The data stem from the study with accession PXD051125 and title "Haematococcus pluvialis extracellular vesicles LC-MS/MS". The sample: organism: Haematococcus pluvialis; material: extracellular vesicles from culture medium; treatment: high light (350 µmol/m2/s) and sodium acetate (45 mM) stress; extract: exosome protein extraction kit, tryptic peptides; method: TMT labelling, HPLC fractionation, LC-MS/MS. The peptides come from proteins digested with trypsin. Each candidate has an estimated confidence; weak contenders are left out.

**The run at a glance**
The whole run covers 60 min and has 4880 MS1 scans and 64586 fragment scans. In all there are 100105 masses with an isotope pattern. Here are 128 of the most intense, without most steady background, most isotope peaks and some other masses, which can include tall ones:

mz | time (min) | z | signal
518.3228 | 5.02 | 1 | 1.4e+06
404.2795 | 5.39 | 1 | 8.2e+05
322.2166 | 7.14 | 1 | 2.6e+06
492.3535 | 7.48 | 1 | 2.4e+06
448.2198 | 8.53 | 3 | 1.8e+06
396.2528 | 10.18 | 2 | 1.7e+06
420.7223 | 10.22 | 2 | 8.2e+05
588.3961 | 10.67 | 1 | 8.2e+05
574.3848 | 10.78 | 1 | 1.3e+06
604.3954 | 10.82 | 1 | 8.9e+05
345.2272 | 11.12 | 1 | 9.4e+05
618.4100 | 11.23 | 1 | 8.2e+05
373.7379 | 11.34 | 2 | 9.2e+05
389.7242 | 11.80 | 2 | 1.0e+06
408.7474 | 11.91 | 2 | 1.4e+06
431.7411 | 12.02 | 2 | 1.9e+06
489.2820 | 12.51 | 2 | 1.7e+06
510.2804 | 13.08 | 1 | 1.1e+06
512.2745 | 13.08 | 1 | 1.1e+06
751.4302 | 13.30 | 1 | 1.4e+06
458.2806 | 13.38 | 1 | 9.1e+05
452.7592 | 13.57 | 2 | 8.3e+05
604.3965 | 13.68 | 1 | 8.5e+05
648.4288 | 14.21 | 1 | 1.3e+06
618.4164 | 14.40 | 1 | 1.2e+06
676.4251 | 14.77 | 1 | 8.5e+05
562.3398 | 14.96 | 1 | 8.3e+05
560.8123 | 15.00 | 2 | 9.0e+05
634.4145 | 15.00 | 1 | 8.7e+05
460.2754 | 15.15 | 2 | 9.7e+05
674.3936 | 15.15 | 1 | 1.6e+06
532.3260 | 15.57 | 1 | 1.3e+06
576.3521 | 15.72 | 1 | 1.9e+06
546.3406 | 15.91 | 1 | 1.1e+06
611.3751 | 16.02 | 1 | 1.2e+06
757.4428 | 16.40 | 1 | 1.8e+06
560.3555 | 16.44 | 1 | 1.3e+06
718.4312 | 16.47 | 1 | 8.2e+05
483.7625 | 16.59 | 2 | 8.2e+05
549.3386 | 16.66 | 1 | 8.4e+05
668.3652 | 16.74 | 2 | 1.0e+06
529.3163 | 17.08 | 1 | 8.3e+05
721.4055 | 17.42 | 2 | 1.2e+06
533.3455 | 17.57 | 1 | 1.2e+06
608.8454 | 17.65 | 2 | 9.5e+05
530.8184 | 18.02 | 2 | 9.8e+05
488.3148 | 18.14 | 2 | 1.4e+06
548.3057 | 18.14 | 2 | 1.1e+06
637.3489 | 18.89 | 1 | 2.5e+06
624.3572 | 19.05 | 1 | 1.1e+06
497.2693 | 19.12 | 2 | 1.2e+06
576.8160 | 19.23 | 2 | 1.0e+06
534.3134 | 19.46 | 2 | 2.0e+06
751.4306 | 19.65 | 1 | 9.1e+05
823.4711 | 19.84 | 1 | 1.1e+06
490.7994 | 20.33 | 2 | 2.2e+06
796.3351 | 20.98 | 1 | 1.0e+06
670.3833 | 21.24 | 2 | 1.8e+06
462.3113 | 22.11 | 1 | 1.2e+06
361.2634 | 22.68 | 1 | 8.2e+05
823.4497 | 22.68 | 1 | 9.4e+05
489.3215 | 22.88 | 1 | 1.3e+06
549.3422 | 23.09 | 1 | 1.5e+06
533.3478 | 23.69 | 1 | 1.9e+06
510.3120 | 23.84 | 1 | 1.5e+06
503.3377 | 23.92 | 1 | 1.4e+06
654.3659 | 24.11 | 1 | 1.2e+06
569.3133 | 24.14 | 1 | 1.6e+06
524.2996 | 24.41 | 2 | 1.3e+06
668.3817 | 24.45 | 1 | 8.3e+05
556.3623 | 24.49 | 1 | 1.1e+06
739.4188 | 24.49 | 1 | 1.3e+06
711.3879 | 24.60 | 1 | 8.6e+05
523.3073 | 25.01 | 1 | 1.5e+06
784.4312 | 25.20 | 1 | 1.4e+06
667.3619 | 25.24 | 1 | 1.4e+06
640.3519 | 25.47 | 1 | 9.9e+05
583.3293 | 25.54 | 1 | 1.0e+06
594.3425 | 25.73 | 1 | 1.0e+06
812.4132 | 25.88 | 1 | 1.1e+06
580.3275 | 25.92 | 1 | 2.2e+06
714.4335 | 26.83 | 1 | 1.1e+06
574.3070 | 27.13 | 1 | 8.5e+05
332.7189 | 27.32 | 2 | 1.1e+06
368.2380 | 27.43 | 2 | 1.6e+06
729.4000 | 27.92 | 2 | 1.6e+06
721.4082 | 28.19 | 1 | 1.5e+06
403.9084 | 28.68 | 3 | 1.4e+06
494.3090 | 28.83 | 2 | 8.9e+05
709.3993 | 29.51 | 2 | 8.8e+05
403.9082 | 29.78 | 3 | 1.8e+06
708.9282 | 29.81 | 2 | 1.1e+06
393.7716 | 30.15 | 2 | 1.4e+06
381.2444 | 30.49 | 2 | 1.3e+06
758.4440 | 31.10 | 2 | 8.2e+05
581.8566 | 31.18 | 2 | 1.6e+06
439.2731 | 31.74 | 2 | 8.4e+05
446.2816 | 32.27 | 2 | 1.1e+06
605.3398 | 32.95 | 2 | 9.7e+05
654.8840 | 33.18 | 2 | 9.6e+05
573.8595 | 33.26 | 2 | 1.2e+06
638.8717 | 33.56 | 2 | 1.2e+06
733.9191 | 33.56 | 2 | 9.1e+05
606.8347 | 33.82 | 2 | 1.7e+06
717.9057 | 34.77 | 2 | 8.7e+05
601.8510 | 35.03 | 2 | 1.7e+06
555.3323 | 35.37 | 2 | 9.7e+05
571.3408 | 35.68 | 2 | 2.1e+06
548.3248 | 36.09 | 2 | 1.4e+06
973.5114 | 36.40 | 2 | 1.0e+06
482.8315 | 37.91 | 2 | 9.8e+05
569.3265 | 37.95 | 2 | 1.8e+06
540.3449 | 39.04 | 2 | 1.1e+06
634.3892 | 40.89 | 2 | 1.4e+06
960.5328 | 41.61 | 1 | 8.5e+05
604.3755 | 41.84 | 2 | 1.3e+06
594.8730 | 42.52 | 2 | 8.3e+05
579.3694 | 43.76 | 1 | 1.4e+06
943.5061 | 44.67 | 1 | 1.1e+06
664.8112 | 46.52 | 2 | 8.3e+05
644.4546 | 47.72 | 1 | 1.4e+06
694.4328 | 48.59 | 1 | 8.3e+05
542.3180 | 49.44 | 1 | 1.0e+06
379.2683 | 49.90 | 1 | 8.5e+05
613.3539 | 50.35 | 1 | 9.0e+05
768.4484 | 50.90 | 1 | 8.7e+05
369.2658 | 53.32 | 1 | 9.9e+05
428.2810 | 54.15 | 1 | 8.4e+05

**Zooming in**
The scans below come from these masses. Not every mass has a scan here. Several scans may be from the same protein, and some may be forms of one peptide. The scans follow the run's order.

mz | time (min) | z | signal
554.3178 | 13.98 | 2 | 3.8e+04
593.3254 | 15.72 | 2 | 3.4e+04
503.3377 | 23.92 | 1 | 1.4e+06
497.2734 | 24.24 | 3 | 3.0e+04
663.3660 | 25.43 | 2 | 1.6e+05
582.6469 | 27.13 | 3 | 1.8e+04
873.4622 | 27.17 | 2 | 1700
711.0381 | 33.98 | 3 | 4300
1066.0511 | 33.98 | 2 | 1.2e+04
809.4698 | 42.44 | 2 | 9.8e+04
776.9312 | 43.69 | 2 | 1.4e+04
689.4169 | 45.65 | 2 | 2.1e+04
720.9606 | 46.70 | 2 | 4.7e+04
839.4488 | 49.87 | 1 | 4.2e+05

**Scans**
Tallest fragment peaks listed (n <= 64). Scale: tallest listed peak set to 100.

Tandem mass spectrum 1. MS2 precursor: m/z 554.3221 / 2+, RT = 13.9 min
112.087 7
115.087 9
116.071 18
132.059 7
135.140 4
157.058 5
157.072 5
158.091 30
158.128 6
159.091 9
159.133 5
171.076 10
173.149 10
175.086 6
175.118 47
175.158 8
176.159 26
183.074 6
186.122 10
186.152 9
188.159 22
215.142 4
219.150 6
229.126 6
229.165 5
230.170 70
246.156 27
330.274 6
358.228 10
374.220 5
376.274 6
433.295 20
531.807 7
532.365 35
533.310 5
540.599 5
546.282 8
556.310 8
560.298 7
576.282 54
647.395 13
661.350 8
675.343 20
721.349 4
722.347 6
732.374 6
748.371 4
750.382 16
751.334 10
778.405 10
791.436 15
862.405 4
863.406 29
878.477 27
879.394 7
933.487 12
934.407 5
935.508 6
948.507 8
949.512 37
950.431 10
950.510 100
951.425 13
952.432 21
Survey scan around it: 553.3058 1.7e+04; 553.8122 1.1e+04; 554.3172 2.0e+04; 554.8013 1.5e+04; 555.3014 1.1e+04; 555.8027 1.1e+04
Assignments: tag ion 230.170, b2 374.220, y1 376.274, y2 433.295, y3 532.365, b4 576.282, y4 647.395, b5 675.343, b6 732.374, y6 791.436
Possible sequences:
* (tmt)-SGSDVGK(tmt) (0.99)

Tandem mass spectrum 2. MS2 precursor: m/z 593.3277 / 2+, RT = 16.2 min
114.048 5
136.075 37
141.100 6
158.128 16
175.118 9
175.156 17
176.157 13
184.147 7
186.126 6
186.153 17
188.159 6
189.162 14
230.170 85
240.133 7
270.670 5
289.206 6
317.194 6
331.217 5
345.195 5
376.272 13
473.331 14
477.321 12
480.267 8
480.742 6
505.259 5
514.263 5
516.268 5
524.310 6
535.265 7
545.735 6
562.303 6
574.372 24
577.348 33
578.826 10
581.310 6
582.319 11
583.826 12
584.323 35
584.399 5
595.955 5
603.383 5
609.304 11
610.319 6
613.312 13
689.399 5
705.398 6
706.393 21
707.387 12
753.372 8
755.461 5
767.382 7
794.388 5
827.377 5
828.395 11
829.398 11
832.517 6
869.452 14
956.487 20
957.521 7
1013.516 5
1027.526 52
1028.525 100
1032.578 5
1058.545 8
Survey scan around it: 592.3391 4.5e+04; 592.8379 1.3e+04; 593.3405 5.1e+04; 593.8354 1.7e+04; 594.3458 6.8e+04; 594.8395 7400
Assignments: imm Y 136.075, tag ion 230.170, a1 289.206, y1 376.272, b2 480.267, y4 577.348, a3 581.310, precursor-H2O++ 584.323, b3 609.304, y5 706.393, b5 753.372, y6 869.452
Possible sequences:
* (tmt)-SYESGGK(tmt) (0.65)

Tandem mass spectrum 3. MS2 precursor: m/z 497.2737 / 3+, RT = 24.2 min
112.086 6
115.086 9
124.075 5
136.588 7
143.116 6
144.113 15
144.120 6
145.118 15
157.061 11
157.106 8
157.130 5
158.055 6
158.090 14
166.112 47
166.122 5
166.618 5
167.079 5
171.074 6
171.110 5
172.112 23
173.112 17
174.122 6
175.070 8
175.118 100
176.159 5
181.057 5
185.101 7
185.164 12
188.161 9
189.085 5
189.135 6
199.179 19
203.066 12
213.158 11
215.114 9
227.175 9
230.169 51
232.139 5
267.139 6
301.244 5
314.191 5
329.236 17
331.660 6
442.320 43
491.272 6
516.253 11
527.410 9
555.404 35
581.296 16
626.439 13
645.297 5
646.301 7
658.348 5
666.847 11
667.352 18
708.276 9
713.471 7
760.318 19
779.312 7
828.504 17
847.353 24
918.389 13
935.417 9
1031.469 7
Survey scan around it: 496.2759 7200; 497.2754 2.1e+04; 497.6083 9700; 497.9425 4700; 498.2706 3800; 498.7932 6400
Assignments: imm R-NH3 112.086, y1-H2O 157.106, y1-NH3 158.090, y2++ 166.112, SD-CO internal 175.070, y1 175.118, LL-CO internal 199.179, SD internal 203.066, y3-NH3++ 215.114, LL internal 227.175, tag ion 230.169, y4++ 267.139, a1 301.244, y2-NH3 314.191, b1 329.236, y5++ 331.660, b2 442.320, precursor-H2O+++ 491.272, y4-NH3 516.253, a3 527.410, b3 555.404, y10++ 581.296, b4 626.439, y5-NH3 645.297, b10++ 658.348, b5 713.471, y6-NH3 760.318, b6 828.504, y7-NH3 847.353, y8-NH3 918.389, y8 935.417, y9-NH3 1031.469
Possible sequences:
* (tmt)-VLLASDESDRR (0.99)

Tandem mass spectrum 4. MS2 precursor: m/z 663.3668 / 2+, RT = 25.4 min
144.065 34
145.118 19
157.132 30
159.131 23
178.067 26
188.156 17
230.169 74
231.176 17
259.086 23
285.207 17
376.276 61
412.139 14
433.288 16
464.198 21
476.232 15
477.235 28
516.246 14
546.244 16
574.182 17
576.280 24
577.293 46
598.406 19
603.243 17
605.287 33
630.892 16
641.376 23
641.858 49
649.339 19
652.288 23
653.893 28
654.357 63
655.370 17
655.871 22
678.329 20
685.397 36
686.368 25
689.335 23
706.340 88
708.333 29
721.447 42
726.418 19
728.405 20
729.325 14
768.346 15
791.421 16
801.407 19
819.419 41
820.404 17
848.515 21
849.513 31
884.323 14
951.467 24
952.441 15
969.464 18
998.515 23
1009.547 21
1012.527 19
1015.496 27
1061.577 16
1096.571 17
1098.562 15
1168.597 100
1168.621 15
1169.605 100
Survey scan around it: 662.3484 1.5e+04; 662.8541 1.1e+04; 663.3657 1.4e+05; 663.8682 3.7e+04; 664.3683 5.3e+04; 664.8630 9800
Assignments: tag ion 230.169, y1 376.276, b2 477.235, a3 577.293, b3 605.287, precursor-H2O++ 654.357, b4 706.340, y4 721.447, b5-H2O 801.407, b5 819.419, y5 849.513, y6 1009.547
Possible sequences:
* (tmt)-SC(cam)QTLMK(tmt) (0.99)

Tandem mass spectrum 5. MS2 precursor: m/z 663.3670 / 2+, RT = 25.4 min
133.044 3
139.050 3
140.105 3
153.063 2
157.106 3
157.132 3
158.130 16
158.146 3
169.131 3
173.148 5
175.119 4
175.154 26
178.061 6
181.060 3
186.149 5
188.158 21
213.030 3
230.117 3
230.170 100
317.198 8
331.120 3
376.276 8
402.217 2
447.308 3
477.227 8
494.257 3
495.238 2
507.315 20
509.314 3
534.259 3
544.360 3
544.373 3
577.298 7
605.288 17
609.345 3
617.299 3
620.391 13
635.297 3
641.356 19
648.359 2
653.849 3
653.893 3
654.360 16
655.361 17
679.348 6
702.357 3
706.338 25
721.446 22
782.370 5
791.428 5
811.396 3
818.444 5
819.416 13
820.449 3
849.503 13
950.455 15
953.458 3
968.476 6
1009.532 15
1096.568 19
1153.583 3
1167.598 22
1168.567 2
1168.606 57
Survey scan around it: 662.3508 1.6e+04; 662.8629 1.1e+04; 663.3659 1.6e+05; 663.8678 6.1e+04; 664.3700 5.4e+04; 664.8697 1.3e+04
Same precursor as scan 4 and at about the same time. Recurring here: that scan's b2, b3, b4, b5, y1, y4, y5 and y6.
Assignments: imm C(cam) 133.044, tag ion 230.170, b1 317.198, y1 376.276, b2 477.227, y2 507.315, a3 577.298, b3 605.288, y3 620.391, precursor-H2O++ 654.360, b4 706.338, y4 721.446, a5 791.428, b5 819.416, y5 849.503, b6 950.455, y6 1009.532
Possible sequences:
* (tmt)-SC(cam)QTLMK(tmt) (0.99)

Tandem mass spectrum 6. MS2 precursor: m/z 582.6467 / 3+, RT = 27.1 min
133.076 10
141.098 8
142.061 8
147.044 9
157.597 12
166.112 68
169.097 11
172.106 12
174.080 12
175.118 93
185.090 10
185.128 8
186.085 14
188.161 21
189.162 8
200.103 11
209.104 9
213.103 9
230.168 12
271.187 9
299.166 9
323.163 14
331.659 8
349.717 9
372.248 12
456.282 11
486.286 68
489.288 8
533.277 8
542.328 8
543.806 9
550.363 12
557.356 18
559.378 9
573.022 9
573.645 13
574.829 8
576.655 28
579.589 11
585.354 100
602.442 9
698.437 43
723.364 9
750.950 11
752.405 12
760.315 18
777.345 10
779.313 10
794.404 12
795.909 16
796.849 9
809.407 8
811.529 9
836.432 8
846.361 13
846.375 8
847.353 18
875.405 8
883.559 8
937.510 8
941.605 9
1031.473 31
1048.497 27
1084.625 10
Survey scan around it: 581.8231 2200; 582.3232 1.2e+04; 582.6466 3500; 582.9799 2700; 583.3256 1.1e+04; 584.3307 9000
Against scan 3, this peptide measures about 256.12 Da heavier. Recurring here: scan 3's y1 and y2++. Shifted by that mass: scan 3's b1 to 585.354 (b4 here), b2 to 698.437 (b5 here), b3 to 811.529 (b6 here), b6 to 1084.625 (b9 here).
Assignments: y2++ 166.112, y1 175.118, LA internal 185.128, AN internal 186.085, tag ion 230.168, b3 486.286, y4 533.277, a4 557.356, b4 585.354, b5 698.437, y13++ 723.364, y6-NH3 760.315, y6 777.345, b6 811.529, y7-H2O 846.375, y7-NH3 847.353, y9-NH3 1031.473, y9 1048.497, b9 1084.625
Possible sequences:
* (tmt)-AANVLLASDESDRR (0.99)

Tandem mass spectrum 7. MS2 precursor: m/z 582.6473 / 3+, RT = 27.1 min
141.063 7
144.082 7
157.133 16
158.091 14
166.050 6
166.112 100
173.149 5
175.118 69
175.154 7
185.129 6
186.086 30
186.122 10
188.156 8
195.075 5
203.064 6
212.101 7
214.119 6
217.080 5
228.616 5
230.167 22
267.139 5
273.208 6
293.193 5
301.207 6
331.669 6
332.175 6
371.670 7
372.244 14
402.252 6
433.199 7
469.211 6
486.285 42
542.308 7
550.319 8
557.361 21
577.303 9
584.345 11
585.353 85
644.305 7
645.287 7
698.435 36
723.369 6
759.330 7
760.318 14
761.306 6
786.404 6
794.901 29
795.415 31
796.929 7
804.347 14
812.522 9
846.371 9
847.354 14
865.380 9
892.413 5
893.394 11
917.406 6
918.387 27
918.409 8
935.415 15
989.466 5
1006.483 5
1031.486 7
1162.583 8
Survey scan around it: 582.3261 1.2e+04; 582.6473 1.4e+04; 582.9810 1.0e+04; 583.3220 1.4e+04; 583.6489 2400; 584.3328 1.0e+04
The same precursor as scan 6 and at about the same time. Recurring here: scan 6's b3, b4, b5, y1, y2++ and y13++.
Assignments: LA-CO internal 157.133, y1-NH3 158.091, y2++ 166.112, y1 175.118, LA internal 185.129, AN internal 186.086, NV-CO internal 186.122, SD internal 203.064, NV internal 214.119, ES internal 217.080, tag ion 230.167, y4++ 267.139, a1 273.208, b1 301.207, y5++ 331.669, b2 372.244, b3 486.285, a4 557.361, b4 585.353, y5-H2O 644.305, y5-NH3 645.287, b5 698.435, y13++ 723.369, y6-H2O 759.330, y6-NH3 760.318, b13++ 786.404, y7-H2O 846.371, y7-NH3 847.354, y8-H2O 917.406, y8-NH3 918.387, y8 935.415, y9-NH3 1031.486
Possible sequences:
* (tmt)-AANVLLASDESDRR (0.99)

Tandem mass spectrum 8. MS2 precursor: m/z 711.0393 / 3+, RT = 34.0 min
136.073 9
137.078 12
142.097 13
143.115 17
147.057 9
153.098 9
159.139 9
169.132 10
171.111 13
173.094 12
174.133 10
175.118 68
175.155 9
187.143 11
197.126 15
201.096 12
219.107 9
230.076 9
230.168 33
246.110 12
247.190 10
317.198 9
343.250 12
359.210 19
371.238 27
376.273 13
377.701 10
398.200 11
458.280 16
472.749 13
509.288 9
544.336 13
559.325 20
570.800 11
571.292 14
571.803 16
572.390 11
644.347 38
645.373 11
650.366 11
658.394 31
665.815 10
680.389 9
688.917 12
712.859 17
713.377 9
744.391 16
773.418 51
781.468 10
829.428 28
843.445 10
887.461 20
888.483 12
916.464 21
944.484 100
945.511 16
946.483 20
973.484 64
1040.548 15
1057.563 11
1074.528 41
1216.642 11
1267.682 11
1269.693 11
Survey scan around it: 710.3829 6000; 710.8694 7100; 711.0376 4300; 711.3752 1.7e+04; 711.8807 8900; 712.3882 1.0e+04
Assignments: GL-CO internal 143.115, PV-CO internal 169.132, GL internal 171.111, y1 175.118, PV internal 197.126, DN internal 230.076, tag ion 230.168, b1 359.210, y3 371.238, b2 458.280, b3 559.325, y5 644.347, b4 658.394, b5 773.418, y7 829.428, b6 887.461, y8 916.464, b7 944.484, y9 973.484, b8-NH3 1040.548, b8 1057.563, y10 1074.528
Possible sequences:
* (tmt)-EVTVDNGLTGSGQC(cam)IPVR (0.99)

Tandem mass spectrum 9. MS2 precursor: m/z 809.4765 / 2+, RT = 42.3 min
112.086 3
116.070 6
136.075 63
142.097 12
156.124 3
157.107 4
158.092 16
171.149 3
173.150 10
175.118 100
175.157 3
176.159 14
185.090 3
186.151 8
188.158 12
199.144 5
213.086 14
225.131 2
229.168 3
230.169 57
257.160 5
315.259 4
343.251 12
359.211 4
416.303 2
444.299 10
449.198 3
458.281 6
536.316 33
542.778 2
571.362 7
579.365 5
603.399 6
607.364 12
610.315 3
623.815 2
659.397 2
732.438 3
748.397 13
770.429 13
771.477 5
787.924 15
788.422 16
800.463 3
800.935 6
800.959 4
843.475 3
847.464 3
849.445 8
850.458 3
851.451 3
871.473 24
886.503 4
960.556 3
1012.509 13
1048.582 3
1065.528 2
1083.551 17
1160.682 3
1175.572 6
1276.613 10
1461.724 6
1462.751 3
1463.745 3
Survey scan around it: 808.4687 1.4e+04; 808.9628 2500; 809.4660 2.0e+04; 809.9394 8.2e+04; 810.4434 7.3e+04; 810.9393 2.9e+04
Assignments: tag ion 230.169, b1 359.211, b2 458.281, b3 571.362, y3 603.399, y4 732.438, b5 771.477, precursor-H2O++ 800.463, precursor-NH3++ 800.959, y5 847.464, b6 886.503, y6 960.556, y8 1160.682
Possible sequences:
* (tmt)-EVLSIDELNK(tmt) (0.90)
Looks chimeric with: (tmt)-LTYYTPDYVVR, charge 2, m/z 809.93; its peaks: y1 175.118, b2 444.299, y4 536.316, b3 607.364, y6 748.397, b4 770.429, y7 849.445, b5 871.473, y8 1012.509, b7 1083.551, y9 1175.572, y10 1276.613

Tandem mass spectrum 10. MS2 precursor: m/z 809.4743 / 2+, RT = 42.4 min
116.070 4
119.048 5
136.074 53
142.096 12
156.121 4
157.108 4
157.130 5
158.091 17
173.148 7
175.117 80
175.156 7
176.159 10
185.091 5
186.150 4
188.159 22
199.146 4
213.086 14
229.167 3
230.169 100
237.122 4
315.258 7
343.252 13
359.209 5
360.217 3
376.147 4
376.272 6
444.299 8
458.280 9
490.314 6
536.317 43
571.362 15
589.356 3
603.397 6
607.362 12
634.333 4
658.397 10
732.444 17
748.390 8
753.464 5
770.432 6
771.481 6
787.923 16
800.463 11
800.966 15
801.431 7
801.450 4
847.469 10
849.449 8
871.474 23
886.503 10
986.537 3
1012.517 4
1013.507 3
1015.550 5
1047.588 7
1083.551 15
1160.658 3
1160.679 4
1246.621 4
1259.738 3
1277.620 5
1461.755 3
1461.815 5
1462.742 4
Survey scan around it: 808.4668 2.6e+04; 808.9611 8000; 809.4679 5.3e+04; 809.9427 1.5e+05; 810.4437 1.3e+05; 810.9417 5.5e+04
The same precursor as scan 9 and at about the same time. Recurring here: that scan's b2, b3, b5, b6, y3, y4, y5 and y8.
Assignments: tag ion 230.169, b1 359.209, y1 376.272, b2 458.280, y2 490.314, b3 571.362, y3 603.397, b4 658.397, y4 732.444, b5-H2O 753.464, b5 771.481, precursor-H2O++ 800.463, precursor-NH3++ 800.966, y5 847.469, b6 886.503, b7 1015.550, y7 1047.588, y8 1160.679, y9 1259.738
Possible sequences:
* (tmt)-EVLSIDELNK(tmt) (0.99)
Looks chimeric with: (tmt)-LTYYTPDYVVR, charge 2, m/z 809.93; its peaks: y1 175.117, b2 444.299, y4 536.317, b3 607.362, y7 849.449, b5 871.474, b7 1083.551, b8 1246.621

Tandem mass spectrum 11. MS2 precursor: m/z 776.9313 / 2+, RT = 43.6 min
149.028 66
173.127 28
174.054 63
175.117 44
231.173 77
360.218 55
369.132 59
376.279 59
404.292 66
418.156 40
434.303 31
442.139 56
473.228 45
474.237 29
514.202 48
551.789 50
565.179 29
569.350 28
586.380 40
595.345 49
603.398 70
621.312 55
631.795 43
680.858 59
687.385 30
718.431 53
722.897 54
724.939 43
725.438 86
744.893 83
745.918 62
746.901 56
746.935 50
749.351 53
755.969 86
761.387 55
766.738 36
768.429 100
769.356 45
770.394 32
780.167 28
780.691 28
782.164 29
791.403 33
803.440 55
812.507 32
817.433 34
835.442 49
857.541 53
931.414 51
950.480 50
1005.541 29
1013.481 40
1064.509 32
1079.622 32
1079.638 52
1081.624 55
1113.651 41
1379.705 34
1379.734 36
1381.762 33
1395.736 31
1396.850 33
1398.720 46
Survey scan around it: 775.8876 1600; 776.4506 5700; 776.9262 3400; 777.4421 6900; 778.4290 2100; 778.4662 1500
Assignments: y1 376.279, b2 474.237, y3-NH3 586.380, y3 603.398, b3 621.312, y4 718.431, precursor-NH3++ 768.429, b5-H2O 817.433, b5 835.442, b6 950.480, b7 1064.509, y7 1079.622
Possible sequences:
* (tmt)-EDFTLDNLK(tmt) (0.98)

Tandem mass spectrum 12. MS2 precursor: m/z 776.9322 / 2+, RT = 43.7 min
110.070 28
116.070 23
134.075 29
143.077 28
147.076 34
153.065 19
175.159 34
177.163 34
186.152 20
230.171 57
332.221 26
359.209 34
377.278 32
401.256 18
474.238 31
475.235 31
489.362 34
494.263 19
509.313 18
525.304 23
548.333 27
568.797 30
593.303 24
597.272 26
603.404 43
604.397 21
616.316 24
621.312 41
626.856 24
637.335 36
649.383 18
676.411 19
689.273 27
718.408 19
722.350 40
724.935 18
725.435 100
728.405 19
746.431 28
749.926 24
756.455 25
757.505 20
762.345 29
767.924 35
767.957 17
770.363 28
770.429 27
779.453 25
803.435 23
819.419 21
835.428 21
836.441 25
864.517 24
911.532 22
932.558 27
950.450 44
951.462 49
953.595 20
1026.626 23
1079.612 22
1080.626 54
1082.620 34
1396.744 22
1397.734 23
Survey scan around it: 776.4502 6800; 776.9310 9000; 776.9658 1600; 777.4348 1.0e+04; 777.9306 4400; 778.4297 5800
The same precursor as scan 11 and at about the same time. Recurring here: that scan's b2, b3, b5, y3 and y7.
Assignments: tag ion 230.171, b1 359.209, b2 474.238, y2 489.362, a3 593.303, y3 603.404, b3 621.312, b4 722.350, precursor-H2O++ 767.924, b5 835.428, y6 932.558, b6 950.450, y7 1079.612
Possible sequences:
* (tmt)-EDFTLDNLK(tmt) (0.99)

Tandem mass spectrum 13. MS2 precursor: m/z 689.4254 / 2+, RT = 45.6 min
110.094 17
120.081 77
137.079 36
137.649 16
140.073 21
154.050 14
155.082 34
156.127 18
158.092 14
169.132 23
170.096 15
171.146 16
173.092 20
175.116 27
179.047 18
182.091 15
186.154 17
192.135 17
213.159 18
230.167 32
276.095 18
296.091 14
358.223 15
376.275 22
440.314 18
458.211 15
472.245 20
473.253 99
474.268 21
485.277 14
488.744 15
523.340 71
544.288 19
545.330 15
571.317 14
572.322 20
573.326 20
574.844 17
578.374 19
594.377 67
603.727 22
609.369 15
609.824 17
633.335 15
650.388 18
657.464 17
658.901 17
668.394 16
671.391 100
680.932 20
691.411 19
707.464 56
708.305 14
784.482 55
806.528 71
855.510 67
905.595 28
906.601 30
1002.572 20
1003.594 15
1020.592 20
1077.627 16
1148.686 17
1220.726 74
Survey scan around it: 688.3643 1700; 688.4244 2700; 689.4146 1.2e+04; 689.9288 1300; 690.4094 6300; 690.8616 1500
Assignments: imm F 120.081, VL internal 213.159, tag ion 230.167, b2 358.223, y1 376.275, b3 473.253, y2 523.340, b4 572.322, y3 594.377, b5 671.391, y4 707.464, b6 784.482, y5 806.528, b7 855.510, y6 905.595, y6 iso1 906.601, b8 1002.572, y7-NH3 1003.594
Possible sequences:
* (tmt)-AGDVVLAFK(tmt) (0.99)

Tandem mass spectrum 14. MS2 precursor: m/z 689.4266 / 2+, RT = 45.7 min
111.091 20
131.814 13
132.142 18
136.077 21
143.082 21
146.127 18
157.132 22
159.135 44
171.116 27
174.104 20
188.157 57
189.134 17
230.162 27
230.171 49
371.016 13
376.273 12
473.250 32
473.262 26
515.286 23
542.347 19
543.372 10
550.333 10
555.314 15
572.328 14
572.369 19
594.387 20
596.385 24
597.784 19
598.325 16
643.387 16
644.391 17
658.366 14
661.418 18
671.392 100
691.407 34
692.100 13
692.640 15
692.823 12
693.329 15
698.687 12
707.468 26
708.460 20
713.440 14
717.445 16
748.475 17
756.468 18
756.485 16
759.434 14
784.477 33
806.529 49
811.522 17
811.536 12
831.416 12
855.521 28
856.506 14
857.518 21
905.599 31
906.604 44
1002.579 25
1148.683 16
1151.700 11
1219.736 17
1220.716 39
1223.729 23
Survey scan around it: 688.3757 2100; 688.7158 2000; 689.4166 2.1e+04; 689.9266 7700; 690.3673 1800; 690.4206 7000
Same precursor as scan 13 and at about the same time. The peaks in common include scan 13's b6, b7, b8, y1, y3, y4, y5 and y6.
Assignments: tag ion 230.171, y1 376.273, b3 473.250, b4 572.328, y3 594.387, b5 671.392, y4 707.468, a6 756.485, b6 784.477, y5 806.529, b7 855.521, y6 905.599, b8 1002.579
Possible sequences:
* (tmt)-AGDVVLAFK(tmt) (0.99)

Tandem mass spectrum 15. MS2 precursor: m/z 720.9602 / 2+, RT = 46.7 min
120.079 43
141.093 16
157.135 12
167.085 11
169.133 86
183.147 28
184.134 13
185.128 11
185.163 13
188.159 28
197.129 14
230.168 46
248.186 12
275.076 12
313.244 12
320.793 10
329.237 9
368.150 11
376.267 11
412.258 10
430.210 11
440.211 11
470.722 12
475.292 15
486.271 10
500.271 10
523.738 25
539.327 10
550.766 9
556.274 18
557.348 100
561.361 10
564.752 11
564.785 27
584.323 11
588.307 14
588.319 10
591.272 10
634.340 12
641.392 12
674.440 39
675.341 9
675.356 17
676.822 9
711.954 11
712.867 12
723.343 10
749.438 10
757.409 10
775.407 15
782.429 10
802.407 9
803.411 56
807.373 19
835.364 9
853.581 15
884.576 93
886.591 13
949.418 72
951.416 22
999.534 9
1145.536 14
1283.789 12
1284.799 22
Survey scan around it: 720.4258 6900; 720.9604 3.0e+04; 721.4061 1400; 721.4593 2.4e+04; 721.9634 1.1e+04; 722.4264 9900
Assignments: tag ion 230.168, b1 329.237, LLGQ internal 412.258, b3 557.348, y3 561.361, y4 674.440, precursor-H2O++ 711.954, y6 884.576
Possible sequences:
* (tmt)-VLDPLLGQK(tmt) (0.95)

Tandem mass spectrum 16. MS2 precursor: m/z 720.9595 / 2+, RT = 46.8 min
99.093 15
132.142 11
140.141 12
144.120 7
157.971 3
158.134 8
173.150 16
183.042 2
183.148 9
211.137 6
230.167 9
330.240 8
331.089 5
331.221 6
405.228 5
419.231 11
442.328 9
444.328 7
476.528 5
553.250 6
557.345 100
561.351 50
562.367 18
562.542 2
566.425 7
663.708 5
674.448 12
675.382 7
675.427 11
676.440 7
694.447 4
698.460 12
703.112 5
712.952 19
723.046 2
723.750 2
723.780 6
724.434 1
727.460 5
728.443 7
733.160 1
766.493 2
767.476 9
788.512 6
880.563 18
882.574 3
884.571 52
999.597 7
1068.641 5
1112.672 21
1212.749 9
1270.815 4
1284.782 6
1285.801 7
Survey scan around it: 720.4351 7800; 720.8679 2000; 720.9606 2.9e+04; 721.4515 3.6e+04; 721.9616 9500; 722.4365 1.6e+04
Same precursor as scan 15 and at about the same time. The peaks in common include scan 15's b3, y3 and y6.
Assignments: tag ion 230.167, b3 557.345, y3 561.351, b5 767.476, b6 880.563, y6 884.571, y7 999.597, y8 1112.672
Possible sequences:
* (tmt)-VLDPLLGQK(tmt) (0.98)

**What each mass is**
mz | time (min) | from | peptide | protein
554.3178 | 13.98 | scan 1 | (tmt)-SGSDVGK(tmt) | adenylate kinase (A0A699ZP07)
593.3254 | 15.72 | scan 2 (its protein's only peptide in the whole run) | (tmt)-SYESGGK(tmt) (uncertain) | RSN1_7TM domain-containing protein (A0A699YLD1), if the peptide is right (rests on one peptide)
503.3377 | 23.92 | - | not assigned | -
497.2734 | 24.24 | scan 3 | (tmt)-VLLASDESDRR | Protein kinase domain-containing protein (A0A699YWP7)
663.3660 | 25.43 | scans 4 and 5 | (tmt)-SC(cam)QTLMK(tmt) | adenylate kinase (A0A699ZP07)
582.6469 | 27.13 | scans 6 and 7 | (tmt)-AANVLLASDESDRR | Protein kinase domain-containing protein (A0A699YWP7)
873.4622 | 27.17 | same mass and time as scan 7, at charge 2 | (tmt)-AANVLLASDESDRR | Protein kinase domain-containing protein (A0A699YWP7)
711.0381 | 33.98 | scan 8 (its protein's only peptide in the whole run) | (tmt)-EVTVDNGLTGSGQC(cam)IPVR | Uncharacterized protein (A0A699ZX31) (rests on one peptide)
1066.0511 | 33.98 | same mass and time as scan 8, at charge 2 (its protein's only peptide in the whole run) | (tmt)-EVTVDNGLTGSGQC(cam)IPVR | Uncharacterized protein (A0A699ZX31) (rests on one peptide)
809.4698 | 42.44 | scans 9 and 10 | (tmt)-EVLSIDELNK(tmt) | Uncharacterized protein (A0A699Z0N5)
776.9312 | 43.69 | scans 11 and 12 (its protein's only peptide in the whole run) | (tmt)-EDFTLDNLK(tmt) | Uncharacterized protein (A0A699ZTL5) (rests on one peptide)
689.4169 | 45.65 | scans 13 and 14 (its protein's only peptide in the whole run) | (tmt)-AGDVVLAFK(tmt) | Phosphoribosylformylglycinamidine cyclo-ligase (A0A699ZM16) (rests on one peptide)
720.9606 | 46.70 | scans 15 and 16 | (tmt)-VLDPLLGQK(tmt) | adenylate kinase (A0A699ZP07)
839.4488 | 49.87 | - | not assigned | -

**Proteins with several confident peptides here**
- Scans 1, 4, 5, 15 and 16: 3 peptides of adenylate kinase (HaLaN_17812, A0A699ZP07, Haematococcus lacustris). These scans cover residues 127-140 and 265-273 of its 371 residues.
- Scans 3, 6 and 7: 2 peptides of Protein kinase domain-containing protein (HaLaN_09563, A0A699YWP7, Haematococcus lacustris). These scans cover residues 60-73 of its 166 residues.